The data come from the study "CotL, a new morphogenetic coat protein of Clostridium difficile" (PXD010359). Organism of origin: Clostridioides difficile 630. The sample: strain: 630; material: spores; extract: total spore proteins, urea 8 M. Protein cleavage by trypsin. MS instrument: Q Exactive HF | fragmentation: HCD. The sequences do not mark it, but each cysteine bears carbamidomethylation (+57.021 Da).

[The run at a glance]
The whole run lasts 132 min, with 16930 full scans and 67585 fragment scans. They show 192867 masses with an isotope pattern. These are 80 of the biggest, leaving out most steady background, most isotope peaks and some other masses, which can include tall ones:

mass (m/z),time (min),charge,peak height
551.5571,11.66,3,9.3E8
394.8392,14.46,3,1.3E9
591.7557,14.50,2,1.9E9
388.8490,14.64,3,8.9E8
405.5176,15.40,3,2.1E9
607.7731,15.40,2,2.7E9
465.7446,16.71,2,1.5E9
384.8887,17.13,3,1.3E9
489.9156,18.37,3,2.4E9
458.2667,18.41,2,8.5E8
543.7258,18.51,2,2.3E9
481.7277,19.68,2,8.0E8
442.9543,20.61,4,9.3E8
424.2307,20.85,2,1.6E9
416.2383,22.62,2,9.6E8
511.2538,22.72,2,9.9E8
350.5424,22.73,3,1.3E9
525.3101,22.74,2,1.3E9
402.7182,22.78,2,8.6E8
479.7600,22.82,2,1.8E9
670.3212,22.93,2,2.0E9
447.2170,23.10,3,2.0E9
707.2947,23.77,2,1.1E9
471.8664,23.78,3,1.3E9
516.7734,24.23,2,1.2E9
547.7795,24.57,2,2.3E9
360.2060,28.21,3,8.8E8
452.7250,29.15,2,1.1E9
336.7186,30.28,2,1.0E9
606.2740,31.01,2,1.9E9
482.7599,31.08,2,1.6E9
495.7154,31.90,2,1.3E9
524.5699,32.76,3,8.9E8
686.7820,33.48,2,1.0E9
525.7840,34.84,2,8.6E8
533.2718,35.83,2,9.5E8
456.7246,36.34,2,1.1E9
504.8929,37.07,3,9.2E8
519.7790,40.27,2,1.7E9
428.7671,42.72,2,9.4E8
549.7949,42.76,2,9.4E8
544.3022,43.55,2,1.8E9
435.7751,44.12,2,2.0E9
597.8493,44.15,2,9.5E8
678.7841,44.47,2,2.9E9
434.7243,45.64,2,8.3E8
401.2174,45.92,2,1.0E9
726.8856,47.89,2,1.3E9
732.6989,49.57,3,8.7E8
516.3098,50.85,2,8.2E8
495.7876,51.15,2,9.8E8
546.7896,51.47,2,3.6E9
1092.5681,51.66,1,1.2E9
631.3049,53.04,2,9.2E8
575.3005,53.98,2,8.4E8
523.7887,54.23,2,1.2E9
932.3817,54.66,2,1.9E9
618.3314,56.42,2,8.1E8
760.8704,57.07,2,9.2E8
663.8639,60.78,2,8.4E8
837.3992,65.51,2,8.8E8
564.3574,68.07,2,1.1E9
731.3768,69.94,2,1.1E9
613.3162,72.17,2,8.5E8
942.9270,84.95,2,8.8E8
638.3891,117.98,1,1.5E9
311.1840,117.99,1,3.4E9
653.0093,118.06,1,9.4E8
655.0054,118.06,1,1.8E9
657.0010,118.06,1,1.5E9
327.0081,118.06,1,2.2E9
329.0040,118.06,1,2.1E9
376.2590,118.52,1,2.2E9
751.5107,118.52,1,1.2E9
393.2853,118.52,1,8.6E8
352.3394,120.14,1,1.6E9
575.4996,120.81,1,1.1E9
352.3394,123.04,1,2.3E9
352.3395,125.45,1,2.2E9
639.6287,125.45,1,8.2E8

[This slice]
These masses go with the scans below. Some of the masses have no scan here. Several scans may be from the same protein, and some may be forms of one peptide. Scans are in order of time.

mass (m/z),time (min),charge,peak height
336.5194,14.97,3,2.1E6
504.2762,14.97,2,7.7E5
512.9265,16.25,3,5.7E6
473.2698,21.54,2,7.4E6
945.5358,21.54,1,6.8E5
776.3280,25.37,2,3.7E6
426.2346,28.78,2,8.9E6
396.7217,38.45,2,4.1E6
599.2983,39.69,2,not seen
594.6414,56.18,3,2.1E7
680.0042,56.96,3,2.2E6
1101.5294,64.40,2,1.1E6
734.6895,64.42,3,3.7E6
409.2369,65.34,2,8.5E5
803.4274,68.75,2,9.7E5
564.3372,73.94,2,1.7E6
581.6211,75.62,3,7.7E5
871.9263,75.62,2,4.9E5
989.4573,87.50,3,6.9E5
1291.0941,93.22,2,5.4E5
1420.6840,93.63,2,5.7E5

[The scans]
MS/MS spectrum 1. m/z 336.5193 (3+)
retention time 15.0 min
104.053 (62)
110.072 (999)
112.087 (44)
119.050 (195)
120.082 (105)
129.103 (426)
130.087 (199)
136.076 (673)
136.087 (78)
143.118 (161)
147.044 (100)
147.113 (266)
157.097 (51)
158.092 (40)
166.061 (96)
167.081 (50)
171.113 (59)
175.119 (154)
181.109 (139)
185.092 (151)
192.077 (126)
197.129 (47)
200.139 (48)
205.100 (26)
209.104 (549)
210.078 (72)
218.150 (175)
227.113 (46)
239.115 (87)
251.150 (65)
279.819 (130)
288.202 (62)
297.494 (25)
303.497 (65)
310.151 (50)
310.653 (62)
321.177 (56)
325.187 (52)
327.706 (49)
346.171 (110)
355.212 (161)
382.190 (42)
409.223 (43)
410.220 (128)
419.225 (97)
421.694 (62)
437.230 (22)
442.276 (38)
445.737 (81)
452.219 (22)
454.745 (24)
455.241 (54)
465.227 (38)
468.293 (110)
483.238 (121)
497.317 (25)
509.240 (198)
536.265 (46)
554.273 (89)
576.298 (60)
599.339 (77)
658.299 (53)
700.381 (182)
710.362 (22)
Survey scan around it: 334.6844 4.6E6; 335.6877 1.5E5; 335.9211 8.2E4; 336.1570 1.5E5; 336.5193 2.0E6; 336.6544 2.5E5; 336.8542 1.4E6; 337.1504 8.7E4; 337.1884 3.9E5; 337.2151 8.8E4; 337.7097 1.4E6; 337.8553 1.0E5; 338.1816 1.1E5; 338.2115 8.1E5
Potential peptides: {"VAHTMLHAK": "99%"}
From: Regulatory protease, U62 family (CD630_28670, Q183V5)
Ions assigned: y1 at 147.113 | y2 at 218.150 | y3 at 355.212 | y4 at 468.293 | y5 at 599.339 | y6 at 700.381 | y7++ at 419.225 | y7+++ at 279.819 | y8++ at 454.745 | y8+++ at 303.497 | b2 at 171.113 | b4 at 409.223 | y1-H2O at 129.103 | y1-NH3 at 130.087 | y2-H2O at 200.139 | y7-H2O++ at 410.220 | y8-H2O++ at 445.737 | a2 at 143.118 | internal AHT at 310.151 | internal MLH at 382.190 | internal HTML at 483.238 | imm(M) at 104.053 | imm(H) at 110.072

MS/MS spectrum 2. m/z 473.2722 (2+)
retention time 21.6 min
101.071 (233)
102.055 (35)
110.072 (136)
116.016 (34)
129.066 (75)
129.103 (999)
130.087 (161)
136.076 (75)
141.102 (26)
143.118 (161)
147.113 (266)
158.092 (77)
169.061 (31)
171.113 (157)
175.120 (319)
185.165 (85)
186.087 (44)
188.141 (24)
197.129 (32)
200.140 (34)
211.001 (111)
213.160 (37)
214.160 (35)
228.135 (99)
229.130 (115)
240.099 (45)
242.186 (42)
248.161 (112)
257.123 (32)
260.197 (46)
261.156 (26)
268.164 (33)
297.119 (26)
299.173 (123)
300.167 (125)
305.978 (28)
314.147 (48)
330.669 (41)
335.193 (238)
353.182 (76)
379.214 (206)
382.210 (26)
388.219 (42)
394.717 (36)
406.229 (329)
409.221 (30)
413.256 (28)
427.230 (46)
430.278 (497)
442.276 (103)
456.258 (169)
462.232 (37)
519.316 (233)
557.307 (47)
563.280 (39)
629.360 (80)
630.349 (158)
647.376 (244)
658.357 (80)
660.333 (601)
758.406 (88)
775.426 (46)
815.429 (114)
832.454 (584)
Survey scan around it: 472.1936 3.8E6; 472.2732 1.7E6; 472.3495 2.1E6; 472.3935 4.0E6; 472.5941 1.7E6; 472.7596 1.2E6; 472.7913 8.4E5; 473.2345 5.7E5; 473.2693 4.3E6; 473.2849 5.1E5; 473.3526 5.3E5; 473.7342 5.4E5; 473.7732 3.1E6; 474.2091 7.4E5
Potential peptides: {"LGQQIASTK": "99%"}
From: Regulatory protease, U62 family (CD630_28670, Q183V5)
Ions assigned: y1 at 147.113 | y2 at 248.161 | y3 at 335.193 | y4 at 406.229 | y5 at 519.316 | y6 at 647.376 | y7 at 775.426 | y7++ at 388.219 | y8 at 832.454 | b2 at 171.113 | b3 at 299.173 | b4 at 427.230 | y1-H2O at 129.103 | y1-NH3 at 130.087 | y6-H2O at 629.360 | y6-NH3 at 630.349 | y7-NH3 at 758.406 | y7-H2O++ at 379.214 | y8-NH3 at 815.429 | b4-H2O at 409.221 | a2 at 143.118 | internal GQ-CO at 158.092 | internal GQ at 186.087 | internal QQ-CO at 229.130 | internal QQ at 257.123 | internal GQQ at 314.147 | imm(Q) at 101.071

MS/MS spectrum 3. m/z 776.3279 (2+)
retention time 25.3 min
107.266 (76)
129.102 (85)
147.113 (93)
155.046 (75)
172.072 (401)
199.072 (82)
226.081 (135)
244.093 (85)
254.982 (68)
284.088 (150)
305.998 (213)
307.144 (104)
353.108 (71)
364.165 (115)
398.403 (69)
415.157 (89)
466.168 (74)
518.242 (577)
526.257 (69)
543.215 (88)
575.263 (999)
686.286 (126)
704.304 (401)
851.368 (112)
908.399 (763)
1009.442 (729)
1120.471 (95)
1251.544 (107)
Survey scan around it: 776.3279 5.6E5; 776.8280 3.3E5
Potential peptides: {"GNENQTGFEGPGGCK": "99%"}
From: Regulatory protease, U62 family (CD630_28670, Q183V5)
Ions assigned: y1 at 147.113 | y2 at 307.144 | y3 at 364.165 | y5 at 518.242 | y6 at 575.263 | y7 at 704.304 | y8 at 851.368 | y9 at 908.399 | y10 at 1009.442 | y12 at 1251.544 | b2 at 172.072 | b4 at 415.157 | b5 at 543.215 | y1-H2O at 129.102 | y11-NH3 at 1120.471 | b2-NH3 at 155.046 | b3-NH3 at 284.088 | internal NE-H2O at 226.081 | internal NE at 244.093

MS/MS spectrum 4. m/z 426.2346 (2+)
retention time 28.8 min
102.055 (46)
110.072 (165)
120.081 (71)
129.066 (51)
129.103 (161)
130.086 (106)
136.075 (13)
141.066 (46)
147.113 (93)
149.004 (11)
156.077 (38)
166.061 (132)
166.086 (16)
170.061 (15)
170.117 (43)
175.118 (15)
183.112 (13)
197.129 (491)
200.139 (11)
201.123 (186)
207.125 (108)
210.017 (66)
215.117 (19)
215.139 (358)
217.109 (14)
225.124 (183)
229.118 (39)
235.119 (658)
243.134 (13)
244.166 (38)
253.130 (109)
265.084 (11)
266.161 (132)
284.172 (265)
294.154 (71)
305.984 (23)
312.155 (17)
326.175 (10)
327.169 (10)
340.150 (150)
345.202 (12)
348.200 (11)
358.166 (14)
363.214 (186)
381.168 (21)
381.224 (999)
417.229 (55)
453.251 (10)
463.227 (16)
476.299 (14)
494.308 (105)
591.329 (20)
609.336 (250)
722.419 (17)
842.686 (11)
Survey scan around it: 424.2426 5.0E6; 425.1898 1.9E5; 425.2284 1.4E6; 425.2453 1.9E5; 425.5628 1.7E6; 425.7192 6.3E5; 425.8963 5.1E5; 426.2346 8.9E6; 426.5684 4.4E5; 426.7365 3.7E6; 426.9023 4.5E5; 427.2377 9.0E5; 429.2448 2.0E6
Potential peptides: {"ELDIPHK": "99%"}
From: 3-mercaptopyruvate sulfurtransferase (sseA, Q18C56)
Ions assigned: y1 at 147.113 | y2 at 284.172 | y3 at 381.224 | y4 at 494.308 | y5 at 609.336 | y6 at 722.419 | b2 at 243.134 | y1-H2O at 129.103 | y1-NH3 at 130.086 | y2-H2O at 266.161 | y3-H2O at 363.214 | y4-H2O at 476.299 | y5-H2O at 591.329 | b2-H2O at 225.124 | b3-H2O at 340.150 | a1 at 102.055 | a2 at 215.139 | precursor-H2O++ at 417.229 | internal LD-CO at 201.123 | internal PH-CO at 207.125 | internal LD at 229.118 | internal PH at 235.119 | internal IPH at 348.200 | internal DIPH at 463.227 | imm(H) at 110.072

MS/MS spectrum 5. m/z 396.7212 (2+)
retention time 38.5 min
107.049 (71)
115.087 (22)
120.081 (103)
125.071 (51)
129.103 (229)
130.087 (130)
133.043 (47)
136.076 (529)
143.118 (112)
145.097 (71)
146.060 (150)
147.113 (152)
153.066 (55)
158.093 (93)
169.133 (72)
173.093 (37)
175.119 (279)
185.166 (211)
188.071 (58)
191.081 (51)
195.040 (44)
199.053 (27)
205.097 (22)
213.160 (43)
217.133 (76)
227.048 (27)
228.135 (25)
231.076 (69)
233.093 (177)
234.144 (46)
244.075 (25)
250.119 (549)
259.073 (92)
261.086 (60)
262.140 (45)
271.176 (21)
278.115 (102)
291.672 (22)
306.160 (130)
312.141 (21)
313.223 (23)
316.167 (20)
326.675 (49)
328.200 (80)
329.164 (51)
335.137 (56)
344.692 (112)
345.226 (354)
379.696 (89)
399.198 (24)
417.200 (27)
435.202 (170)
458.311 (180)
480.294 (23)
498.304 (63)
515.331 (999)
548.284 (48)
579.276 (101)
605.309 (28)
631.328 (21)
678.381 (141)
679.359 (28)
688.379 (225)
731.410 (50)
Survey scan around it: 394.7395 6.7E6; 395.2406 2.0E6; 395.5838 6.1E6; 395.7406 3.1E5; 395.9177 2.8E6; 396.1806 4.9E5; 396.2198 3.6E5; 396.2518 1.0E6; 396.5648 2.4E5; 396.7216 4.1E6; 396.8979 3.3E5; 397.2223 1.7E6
Potential peptides: {"NYGIGIR": "99%"}
From: Regulatory protease, U62 family (CD630_28670, Q183V5)
Ions assigned: y1 at 175.119 | y3 at 345.226 | y4 at 458.311 | y5 at 515.331 | b2 at 278.115 | b3 at 335.137 | y1-NH3 at 158.093 | y2-NH3 at 271.176 | y3-NH3 at 328.200 | y5-NH3 at 498.304 | b2-NH3 at 261.086 | a2 at 250.119 | internal GIG at 228.135 | imm(Y) at 136.076

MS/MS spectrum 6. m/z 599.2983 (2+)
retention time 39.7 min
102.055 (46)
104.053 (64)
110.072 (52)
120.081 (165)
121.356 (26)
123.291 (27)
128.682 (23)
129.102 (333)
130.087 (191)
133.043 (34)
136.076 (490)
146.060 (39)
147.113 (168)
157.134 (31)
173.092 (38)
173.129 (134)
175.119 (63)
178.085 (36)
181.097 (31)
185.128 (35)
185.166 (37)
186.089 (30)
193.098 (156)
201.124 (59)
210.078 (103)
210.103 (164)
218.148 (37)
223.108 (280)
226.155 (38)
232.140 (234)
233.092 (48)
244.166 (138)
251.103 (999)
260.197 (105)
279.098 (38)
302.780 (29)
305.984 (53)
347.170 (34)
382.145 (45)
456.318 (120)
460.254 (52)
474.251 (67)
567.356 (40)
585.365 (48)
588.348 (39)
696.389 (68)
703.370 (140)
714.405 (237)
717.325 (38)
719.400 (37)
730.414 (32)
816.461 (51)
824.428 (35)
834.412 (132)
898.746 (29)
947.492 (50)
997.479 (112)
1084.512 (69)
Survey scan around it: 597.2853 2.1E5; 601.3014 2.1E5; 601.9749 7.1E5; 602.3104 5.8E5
Potential peptides: {"SYMIDKLN(deam)GR": "98%"}
From: Regulatory protease, U62 family (CD630_28670, Q183V5)
Ions assigned: y1 at 175.119 | y2 at 232.140 | y3 at 347.170 | y4 at 460.254 | y5 at 588.348 | y6 at 703.370 | y7 at 816.461 | y8 at 947.492 | y8++ at 474.251 | b2 at 251.103 | b3 at 382.145 | b2-H2O at 233.092 | b7-NH3 at 834.412 | a2 at 223.108 | imm(M) at 104.053 | imm(Y) at 136.076

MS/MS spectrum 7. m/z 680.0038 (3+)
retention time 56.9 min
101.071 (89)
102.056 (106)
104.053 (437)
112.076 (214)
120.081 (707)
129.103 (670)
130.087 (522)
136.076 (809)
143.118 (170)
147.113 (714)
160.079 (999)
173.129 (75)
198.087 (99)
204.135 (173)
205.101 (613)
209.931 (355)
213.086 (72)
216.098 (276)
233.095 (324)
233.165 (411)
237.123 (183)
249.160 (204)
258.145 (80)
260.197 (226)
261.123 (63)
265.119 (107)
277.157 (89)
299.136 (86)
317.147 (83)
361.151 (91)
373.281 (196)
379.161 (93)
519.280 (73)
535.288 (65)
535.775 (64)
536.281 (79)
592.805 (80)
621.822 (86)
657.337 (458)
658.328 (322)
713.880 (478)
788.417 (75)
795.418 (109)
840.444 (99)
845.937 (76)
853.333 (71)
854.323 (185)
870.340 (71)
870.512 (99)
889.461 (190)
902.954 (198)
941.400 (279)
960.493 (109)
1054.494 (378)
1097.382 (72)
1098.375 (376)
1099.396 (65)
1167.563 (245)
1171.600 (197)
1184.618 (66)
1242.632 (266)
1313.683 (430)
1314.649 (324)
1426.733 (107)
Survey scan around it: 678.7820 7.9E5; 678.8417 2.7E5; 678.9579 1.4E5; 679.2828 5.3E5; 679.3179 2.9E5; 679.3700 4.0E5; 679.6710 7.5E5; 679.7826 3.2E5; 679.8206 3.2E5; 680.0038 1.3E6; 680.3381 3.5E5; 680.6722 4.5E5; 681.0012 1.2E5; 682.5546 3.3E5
Potential peptides: {"MTNTYIAAGEDRPEDIIK with an M+1 precursor": "99%"}
From: Regulatory protease, U62 family (CD630_28670, Q183V5)
Ions assigned: y1 at 147.113 | y2 at 260.197 | y3 at 373.281 | y7 at 870.512 | y10 at 1171.600 | y11 at 1242.632 | y11++ at 621.822 | y12 at 1313.683 | y12++ at 657.337 | y13 at 1426.733 | y13++ at 713.880 | y14++ at 795.418 | y15++ at 845.937 | y16++ at 902.954 | b2 at 233.095 | y1-H2O at 129.103 | y1-NH3 at 130.087 | a2 at 205.101 | internal TN-H2O at 198.087 | internal TN at 216.098 | internal TY-CO at 237.123 | internal YI-CO at 249.160 | internal TY at 265.119 | internal YI at 277.157 | internal TNT-H2O at 299.136 | internal TNT at 317.147 | internal NTY-H2O at 361.151 | internal NTY at 379.161 | imm(E) at 102.056 | imm(M) at 104.053 | imm(Y) at 136.076

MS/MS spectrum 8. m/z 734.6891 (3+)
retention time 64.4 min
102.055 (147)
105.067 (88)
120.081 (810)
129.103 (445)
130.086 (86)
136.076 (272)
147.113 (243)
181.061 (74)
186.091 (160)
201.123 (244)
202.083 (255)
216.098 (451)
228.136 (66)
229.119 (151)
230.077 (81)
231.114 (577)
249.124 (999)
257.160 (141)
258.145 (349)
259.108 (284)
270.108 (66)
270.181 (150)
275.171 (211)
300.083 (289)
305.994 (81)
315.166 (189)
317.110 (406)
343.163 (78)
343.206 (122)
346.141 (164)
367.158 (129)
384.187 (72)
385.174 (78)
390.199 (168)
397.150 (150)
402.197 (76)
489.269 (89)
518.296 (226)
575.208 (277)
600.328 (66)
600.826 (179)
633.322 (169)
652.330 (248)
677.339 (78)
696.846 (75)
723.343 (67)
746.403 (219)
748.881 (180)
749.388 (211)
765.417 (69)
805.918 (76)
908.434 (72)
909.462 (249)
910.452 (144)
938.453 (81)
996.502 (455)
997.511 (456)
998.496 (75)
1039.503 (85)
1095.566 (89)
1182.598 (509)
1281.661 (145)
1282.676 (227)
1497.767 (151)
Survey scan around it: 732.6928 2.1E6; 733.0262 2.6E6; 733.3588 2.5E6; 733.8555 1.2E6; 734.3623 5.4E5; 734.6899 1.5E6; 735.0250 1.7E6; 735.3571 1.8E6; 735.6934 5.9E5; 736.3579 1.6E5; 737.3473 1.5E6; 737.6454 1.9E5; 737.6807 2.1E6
Potential peptides: {"EFSNDISQVSVSYLDKDQK": "99%"}
From: Regulatory protease, U62 family (CD630_28670, Q183V5)
Ions assigned: y1 at 147.113 | y2 at 275.171 | y3 at 390.199 | y4 at 518.296 | y5 at 633.322 | y6 at 746.403 | y7 at 909.462 | y8 at 996.502 | y9 at 1095.566 | y10 at 1182.598 | y11 at 1281.661 | y13++ at 748.881 | y1-H2O at 129.103 | y1-NH3 at 130.086 | y2-H2O at 257.160 | y2-NH3 at 258.145 | y12-NH3++ at 696.846 | b2-H2O at 259.108 | b3-H2O at 346.141 | b5-H2O at 575.208 | a1 at 102.055 | a2 at 249.124 | internal IS at 201.123 | internal SN at 202.083 | internal SQ at 216.098 | internal QV at 228.136 | internal DI at 229.119 | internal ND at 230.077 | internal SQV at 315.166 | internal SND at 317.110 | internal NDI at 343.163 | internal SQVS at 402.197 | imm(F) at 120.081 | imm(Y) at 136.076 | y13++ isotope at 749.388 | y8 isotope at 997.511

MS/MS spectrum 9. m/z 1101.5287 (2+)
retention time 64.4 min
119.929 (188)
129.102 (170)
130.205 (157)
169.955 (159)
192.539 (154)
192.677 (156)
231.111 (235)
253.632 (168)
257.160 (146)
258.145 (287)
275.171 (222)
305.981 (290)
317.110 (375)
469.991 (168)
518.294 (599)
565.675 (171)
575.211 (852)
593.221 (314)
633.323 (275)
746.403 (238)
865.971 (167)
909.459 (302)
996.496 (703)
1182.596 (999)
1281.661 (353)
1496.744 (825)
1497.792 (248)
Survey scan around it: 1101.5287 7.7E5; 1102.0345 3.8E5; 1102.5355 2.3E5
Same neutral mass as scan 8, in a different charge state and at about the same time. Recurring here: that scan's y2, y4, y5, y6, y7, y8, y10 and y11.
Potential peptides: {"EFSNDISQVSVSYLDKDQK": "99%"}
From: Regulatory protease, U62 family (CD630_28670, Q183V5)
Ions assigned: y2 at 275.171 | y4 at 518.294 | y5 at 633.323 | y6 at 746.403 | y7 at 909.459 | y8 at 996.496 | y10 at 1182.596 | y11 at 1281.661 | y13 at 1496.744 | b5 at 593.221 | y1-H2O at 129.102 | y2-H2O at 257.160 | y2-NH3 at 258.145 | b5-H2O at 575.211 | internal SND at 317.110

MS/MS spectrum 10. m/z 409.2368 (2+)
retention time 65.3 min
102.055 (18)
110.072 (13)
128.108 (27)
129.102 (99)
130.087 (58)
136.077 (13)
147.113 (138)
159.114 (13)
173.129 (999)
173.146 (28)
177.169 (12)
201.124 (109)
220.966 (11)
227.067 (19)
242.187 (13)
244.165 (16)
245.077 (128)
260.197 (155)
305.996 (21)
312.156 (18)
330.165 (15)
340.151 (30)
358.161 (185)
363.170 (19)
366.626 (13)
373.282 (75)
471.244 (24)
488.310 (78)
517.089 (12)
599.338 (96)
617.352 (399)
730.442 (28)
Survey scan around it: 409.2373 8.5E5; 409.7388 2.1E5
Potential peptides: {"TVEDLLK": "95%"}
From: Serine/arginine repetitive matrix protein 2 (SAMEA1402366_01135, A0AB74R188)
Ions assigned: y1 at 147.113 | y2 at 260.197 | y3 at 373.282 | y4 at 488.310 | y5 at 617.352 | b2 at 201.124 | b3 at 330.165 | y1-H2O at 129.102 | y1-NH3 at 130.087 | y2-H2O at 242.187 | y5-H2O at 599.338 | b3-H2O at 312.156 | a2 at 173.129 | internal ED-H2O at 227.067 | internal ED at 245.077 | internal EDL-H2O at 340.151 | internal EDL at 358.161 | internal EDLL at 471.244 | imm(E) at 102.055

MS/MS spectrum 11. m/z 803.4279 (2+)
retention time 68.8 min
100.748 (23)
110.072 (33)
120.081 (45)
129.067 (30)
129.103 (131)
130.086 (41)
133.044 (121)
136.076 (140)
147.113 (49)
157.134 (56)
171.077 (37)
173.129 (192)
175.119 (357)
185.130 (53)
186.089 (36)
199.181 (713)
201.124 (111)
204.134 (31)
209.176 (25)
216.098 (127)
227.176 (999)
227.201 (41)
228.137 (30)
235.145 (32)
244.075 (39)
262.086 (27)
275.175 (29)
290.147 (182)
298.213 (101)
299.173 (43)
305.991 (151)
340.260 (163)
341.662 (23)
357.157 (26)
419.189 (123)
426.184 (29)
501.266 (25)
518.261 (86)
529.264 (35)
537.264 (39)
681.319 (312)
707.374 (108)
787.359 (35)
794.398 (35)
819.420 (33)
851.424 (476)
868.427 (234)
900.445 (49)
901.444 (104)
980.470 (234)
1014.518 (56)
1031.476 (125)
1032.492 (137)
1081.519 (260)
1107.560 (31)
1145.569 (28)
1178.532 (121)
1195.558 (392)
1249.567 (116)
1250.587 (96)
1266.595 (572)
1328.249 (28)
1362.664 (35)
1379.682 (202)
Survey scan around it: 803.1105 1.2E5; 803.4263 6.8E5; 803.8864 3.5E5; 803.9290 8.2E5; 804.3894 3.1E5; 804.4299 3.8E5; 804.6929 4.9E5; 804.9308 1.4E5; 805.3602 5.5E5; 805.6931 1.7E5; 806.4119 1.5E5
Potential peptides: {"ILIANTEGIYVEDR": "99%"}
From: Regulatory protease, U62 family (CD630_28670, Q183V5)
Ions assigned: y1 at 175.119 | y2 at 290.147 | y3 at 419.189 | y4 at 518.261 | y5 at 681.319 | y6 at 794.398 | y7 at 851.424 | y8 at 980.470 | y9 at 1081.519 | y10 at 1195.558 | y11 at 1266.595 | y12 at 1379.682 | b2 at 227.176 | b3 at 340.260 | y10-NH3 at 1178.532 | y11-NH3 at 1249.567 | y12-NH3 at 1362.664 | a2 at 199.181 | internal IA-CO at 157.134 | internal IA at 185.130 | internal AN at 186.089 | internal LIA at 298.213 | internal IAN at 299.173 | imm(Y) at 136.076
Likely interfering peptide: TNVNKDDILVTSGSQQGLDFAGK (3+), giving y1 at 147.113 | y2 at 204.134 | b2 at 216.098 | y5 at 537.264 | y7 at 707.374 | b7 at 787.359 | b8 at 900.445

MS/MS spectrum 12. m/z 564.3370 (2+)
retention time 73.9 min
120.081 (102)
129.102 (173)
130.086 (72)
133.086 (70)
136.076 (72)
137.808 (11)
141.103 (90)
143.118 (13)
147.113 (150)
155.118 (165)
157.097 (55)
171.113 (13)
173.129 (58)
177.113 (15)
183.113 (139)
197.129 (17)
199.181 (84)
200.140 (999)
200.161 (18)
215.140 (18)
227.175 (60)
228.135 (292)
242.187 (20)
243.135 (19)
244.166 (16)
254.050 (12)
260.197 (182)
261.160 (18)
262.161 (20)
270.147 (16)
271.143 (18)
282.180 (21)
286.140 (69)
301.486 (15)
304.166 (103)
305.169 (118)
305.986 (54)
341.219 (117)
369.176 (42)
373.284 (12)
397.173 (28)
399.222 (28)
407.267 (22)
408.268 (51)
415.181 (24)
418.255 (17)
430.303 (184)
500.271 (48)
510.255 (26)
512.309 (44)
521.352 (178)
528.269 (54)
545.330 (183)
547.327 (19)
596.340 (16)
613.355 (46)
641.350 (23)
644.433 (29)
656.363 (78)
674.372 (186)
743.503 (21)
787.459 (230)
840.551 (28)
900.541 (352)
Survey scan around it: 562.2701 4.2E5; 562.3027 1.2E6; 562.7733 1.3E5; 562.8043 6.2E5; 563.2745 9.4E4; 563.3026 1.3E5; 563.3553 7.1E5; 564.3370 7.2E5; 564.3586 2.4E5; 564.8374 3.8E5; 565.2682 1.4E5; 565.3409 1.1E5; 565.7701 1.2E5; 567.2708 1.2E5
Potential peptides: {"NILIEN(deam)GILK": "99%"}
From: Regulatory protease, U62 family (CD630_28670, Q183V5)
Ions assigned: y1 at 147.113 | y2 at 260.197 | y3 at 373.284 | y4 at 430.303 | y5 at 545.330 | y6 at 674.372 | y7 at 787.459 | y8 at 900.541 | b2 at 228.135 | b3 at 341.219 | y1-H2O at 129.102 | y1-NH3 at 130.086 | y2-H2O at 242.187 | y6-H2O at 656.363 | a2 at 200.140 | internal GI-CO at 143.118 | internal GI at 171.113 | internal IL-CO at 199.181 | internal IE-CO at 215.140 | internal IL at 227.175 | internal IE at 243.135 | internal N(deam)GI at 286.140 | internal N(deam)GIL at 399.222 | internal IEN(deam)G at 415.181

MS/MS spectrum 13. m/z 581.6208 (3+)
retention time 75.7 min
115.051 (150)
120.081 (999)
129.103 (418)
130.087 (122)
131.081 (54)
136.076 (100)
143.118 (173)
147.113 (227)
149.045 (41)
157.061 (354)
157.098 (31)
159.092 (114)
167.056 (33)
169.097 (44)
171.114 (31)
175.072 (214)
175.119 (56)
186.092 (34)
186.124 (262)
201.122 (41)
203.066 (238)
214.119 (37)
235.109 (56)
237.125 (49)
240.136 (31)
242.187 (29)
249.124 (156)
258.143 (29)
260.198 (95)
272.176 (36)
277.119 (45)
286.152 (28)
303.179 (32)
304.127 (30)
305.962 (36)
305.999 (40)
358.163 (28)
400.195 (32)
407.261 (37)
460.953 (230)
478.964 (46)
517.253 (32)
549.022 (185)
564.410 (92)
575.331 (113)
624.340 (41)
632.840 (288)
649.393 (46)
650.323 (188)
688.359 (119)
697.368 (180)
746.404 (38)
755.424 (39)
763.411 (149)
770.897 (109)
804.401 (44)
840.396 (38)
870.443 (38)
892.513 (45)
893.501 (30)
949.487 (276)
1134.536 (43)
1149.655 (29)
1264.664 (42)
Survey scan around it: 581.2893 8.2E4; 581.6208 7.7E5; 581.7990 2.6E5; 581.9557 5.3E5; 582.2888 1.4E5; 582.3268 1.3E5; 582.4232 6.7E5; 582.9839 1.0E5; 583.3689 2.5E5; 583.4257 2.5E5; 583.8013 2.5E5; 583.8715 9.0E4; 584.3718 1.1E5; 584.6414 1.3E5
Potential peptides: {"SDFEN(deam)GSLKDIEFLK": "99%"}
From: 3-mercaptopyruvate sulfurtransferase (sseA, Q18C56)
Ions assigned: y1 at 147.113 | y2 at 260.198 | y3 at 407.261 | y5 at 649.393 | y7 at 892.513 | y10 at 1149.655 | y10++ at 575.331 | y11 at 1264.664 | y11++ at 632.840 | y12++ at 697.368 | y13++ at 770.897 | b2 at 203.066 | y1-H2O at 129.103 | y1-NH3 at 130.087 | y2-H2O at 242.187 | y6-H2O at 746.404 | y11-NH3++ at 624.340 | y12-H2O++ at 688.359 | a2 at 175.072 | internal SL at 201.122 | internal GSL-H2O at 240.136 | internal FE-CO at 249.124 | internal GSL at 258.143 | internal FE at 277.119 | internal DIE at 358.163 | imm(F) at 120.081

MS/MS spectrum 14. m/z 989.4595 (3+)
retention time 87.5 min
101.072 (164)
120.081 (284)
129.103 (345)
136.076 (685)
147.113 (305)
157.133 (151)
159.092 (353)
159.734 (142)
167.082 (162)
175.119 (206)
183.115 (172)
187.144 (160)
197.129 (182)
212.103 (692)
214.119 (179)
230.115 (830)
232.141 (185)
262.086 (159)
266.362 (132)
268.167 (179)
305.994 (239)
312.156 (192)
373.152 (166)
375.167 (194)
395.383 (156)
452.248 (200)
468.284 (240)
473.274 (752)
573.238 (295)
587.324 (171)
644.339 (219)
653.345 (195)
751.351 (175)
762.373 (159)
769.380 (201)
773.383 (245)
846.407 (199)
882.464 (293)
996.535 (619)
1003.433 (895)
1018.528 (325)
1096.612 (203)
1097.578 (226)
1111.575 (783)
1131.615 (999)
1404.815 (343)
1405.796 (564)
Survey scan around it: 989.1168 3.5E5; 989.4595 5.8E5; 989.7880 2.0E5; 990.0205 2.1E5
Potential peptides: {"ITAIDDGTIPNYWGSMNIDDEGNPTQK with an M+1 precursor": "85%", "something else": "15%"}
From: Regulatory protease, U62 family (CD630_28670, Q183V5)
Ions assigned: y1 at 147.113 | y4 at 473.274 | y5 at 587.324 | y6 at 644.339 | y7 at 773.383 | y9 at 1003.433 | b11 at 1111.575 | y1-H2O at 129.103 | b2-H2O at 197.129 | b3-H2O at 268.167 | b8-H2O at 769.380 | b9-H2O at 882.464 | a2 at 187.144 | internal PNY at 375.167 | imm(Q) at 101.072 | imm(Y) at 136.076 | imm(W) at 159.092

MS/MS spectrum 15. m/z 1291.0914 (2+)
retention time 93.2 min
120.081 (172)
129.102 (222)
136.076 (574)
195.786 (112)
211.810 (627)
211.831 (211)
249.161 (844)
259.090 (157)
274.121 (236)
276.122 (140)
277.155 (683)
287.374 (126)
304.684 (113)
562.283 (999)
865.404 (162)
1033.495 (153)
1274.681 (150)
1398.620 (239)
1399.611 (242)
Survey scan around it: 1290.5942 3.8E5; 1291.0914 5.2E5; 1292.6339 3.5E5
Potential peptides: {"IYIGSFSDWISYDDNEIKTGQE with an M+1 precursor": "60%", "something else": "40%"}
From: 3-mercaptopyruvate sulfurtransferase (sseA, Q18C56), if the peptide is right
Ions assigned: y2 at 276.122 | y5 at 562.283 | y9 at 1033.495 | y12 at 1398.620 | b2 at 277.155 | y2-NH3 at 259.090 | b8-H2O at 865.404 | a2 at 249.161 | imm(F) at 120.081 | imm(Y) at 136.076

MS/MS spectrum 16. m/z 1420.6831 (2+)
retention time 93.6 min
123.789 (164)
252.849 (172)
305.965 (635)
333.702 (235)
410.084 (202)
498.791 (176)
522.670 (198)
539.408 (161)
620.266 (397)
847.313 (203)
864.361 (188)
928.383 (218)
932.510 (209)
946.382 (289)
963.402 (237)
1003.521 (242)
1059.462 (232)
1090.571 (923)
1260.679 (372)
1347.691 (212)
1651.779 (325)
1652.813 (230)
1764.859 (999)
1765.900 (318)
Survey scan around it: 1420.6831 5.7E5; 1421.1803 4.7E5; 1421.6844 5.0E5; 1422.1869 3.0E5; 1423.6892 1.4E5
Potential peptides: {"DLNNYDEVILSCGSGISACVNSLALR": "90%"}
From: 3-mercaptopyruvate sulfurtransferase (sseA, Q18C56)
Ions assigned: y8 at 932.510 | y9 at 1003.521 | y10 at 1090.571 | y12 at 1260.679 | y13 at 1347.691 | y16 at 1651.779 | y17 at 1764.859 | b5 at 620.266 | b8 at 963.402 | b7-NH3 at 847.313 | b8-NH3 at 946.382 | b9-NH3 at 1059.462

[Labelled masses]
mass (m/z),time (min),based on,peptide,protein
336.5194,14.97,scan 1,VAHTMLHAK,"Regulatory protease, U62 family (Q183V5)"
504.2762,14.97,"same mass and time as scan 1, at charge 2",VAHTMLHAK,"Regulatory protease, U62 family (Q183V5)"
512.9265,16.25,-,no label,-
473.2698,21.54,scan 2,LGQQIASTK,"Regulatory protease, U62 family (Q183V5)"
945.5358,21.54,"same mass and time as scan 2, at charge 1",LGQQIASTK,"Regulatory protease, U62 family (Q183V5)"
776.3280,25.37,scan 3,GNENQTGFEGPGGCK,"Regulatory protease, U62 family (Q183V5)"
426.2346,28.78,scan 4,ELDIPHK,sseA
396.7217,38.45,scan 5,NYGIGIR,"Regulatory protease, U62 family (Q183V5)"
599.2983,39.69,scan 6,SYMIDKLN(deam)GR,"Regulatory protease, U62 family (Q183V5)"
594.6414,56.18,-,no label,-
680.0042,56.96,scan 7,MTNTYIAAGEDRPEDIIK with an M+1 precursor,"Regulatory protease, U62 family (Q183V5)"
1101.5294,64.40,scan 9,EFSNDISQVSVSYLDKDQK,"Regulatory protease, U62 family (Q183V5)"
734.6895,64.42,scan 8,EFSNDISQVSVSYLDKDQK,"Regulatory protease, U62 family (Q183V5)"
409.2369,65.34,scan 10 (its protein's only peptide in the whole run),TVEDLLK,Serine/arginine repetitive matrix protein 2 (A0AB74R188) (rests on one peptide)
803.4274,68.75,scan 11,ILIANTEGIYVEDR,"Regulatory protease, U62 family (Q183V5)"
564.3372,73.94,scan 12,NILIEN(deam)GILK,"Regulatory protease, U62 family (Q183V5)"
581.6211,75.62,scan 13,SDFEN(deam)GSLKDIEFLK,sseA
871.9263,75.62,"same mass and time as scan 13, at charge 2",SDFEN(deam)GSLKDIEFLK,sseA
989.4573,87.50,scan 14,ITAIDDGTIPNYWGSMNIDDEGNPTQK with an M+1 precursor,"Regulatory protease, U62 family (Q183V5)"
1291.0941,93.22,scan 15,IYIGSFSDWISYDDNEIKTGQE with an M+1 precursor (uncertain),"sseA, if the peptide is right"
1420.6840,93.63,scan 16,DLNNYDEVILSCGSGISACVNSLALR,sseA

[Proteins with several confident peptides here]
- Scans 1, 2, 3, 5, 6, 7, 8, 9, 11, 12 and 14: 10 peptides of Regulatory protease, U62 family (CD630_28670, Q183V5). These scans cover residues 49-55, 134-166, 181-195, 215-223, 267-322 and 345-362 of its 460 residues.
- Scans 4, 13 and 16: 3 peptides of 3-mercaptopyruvate sulfurtransferase (sseA, Q18C56). These scans cover residues 210-224 and 229-261 of its 283 residues. Scan 15 may belong here too.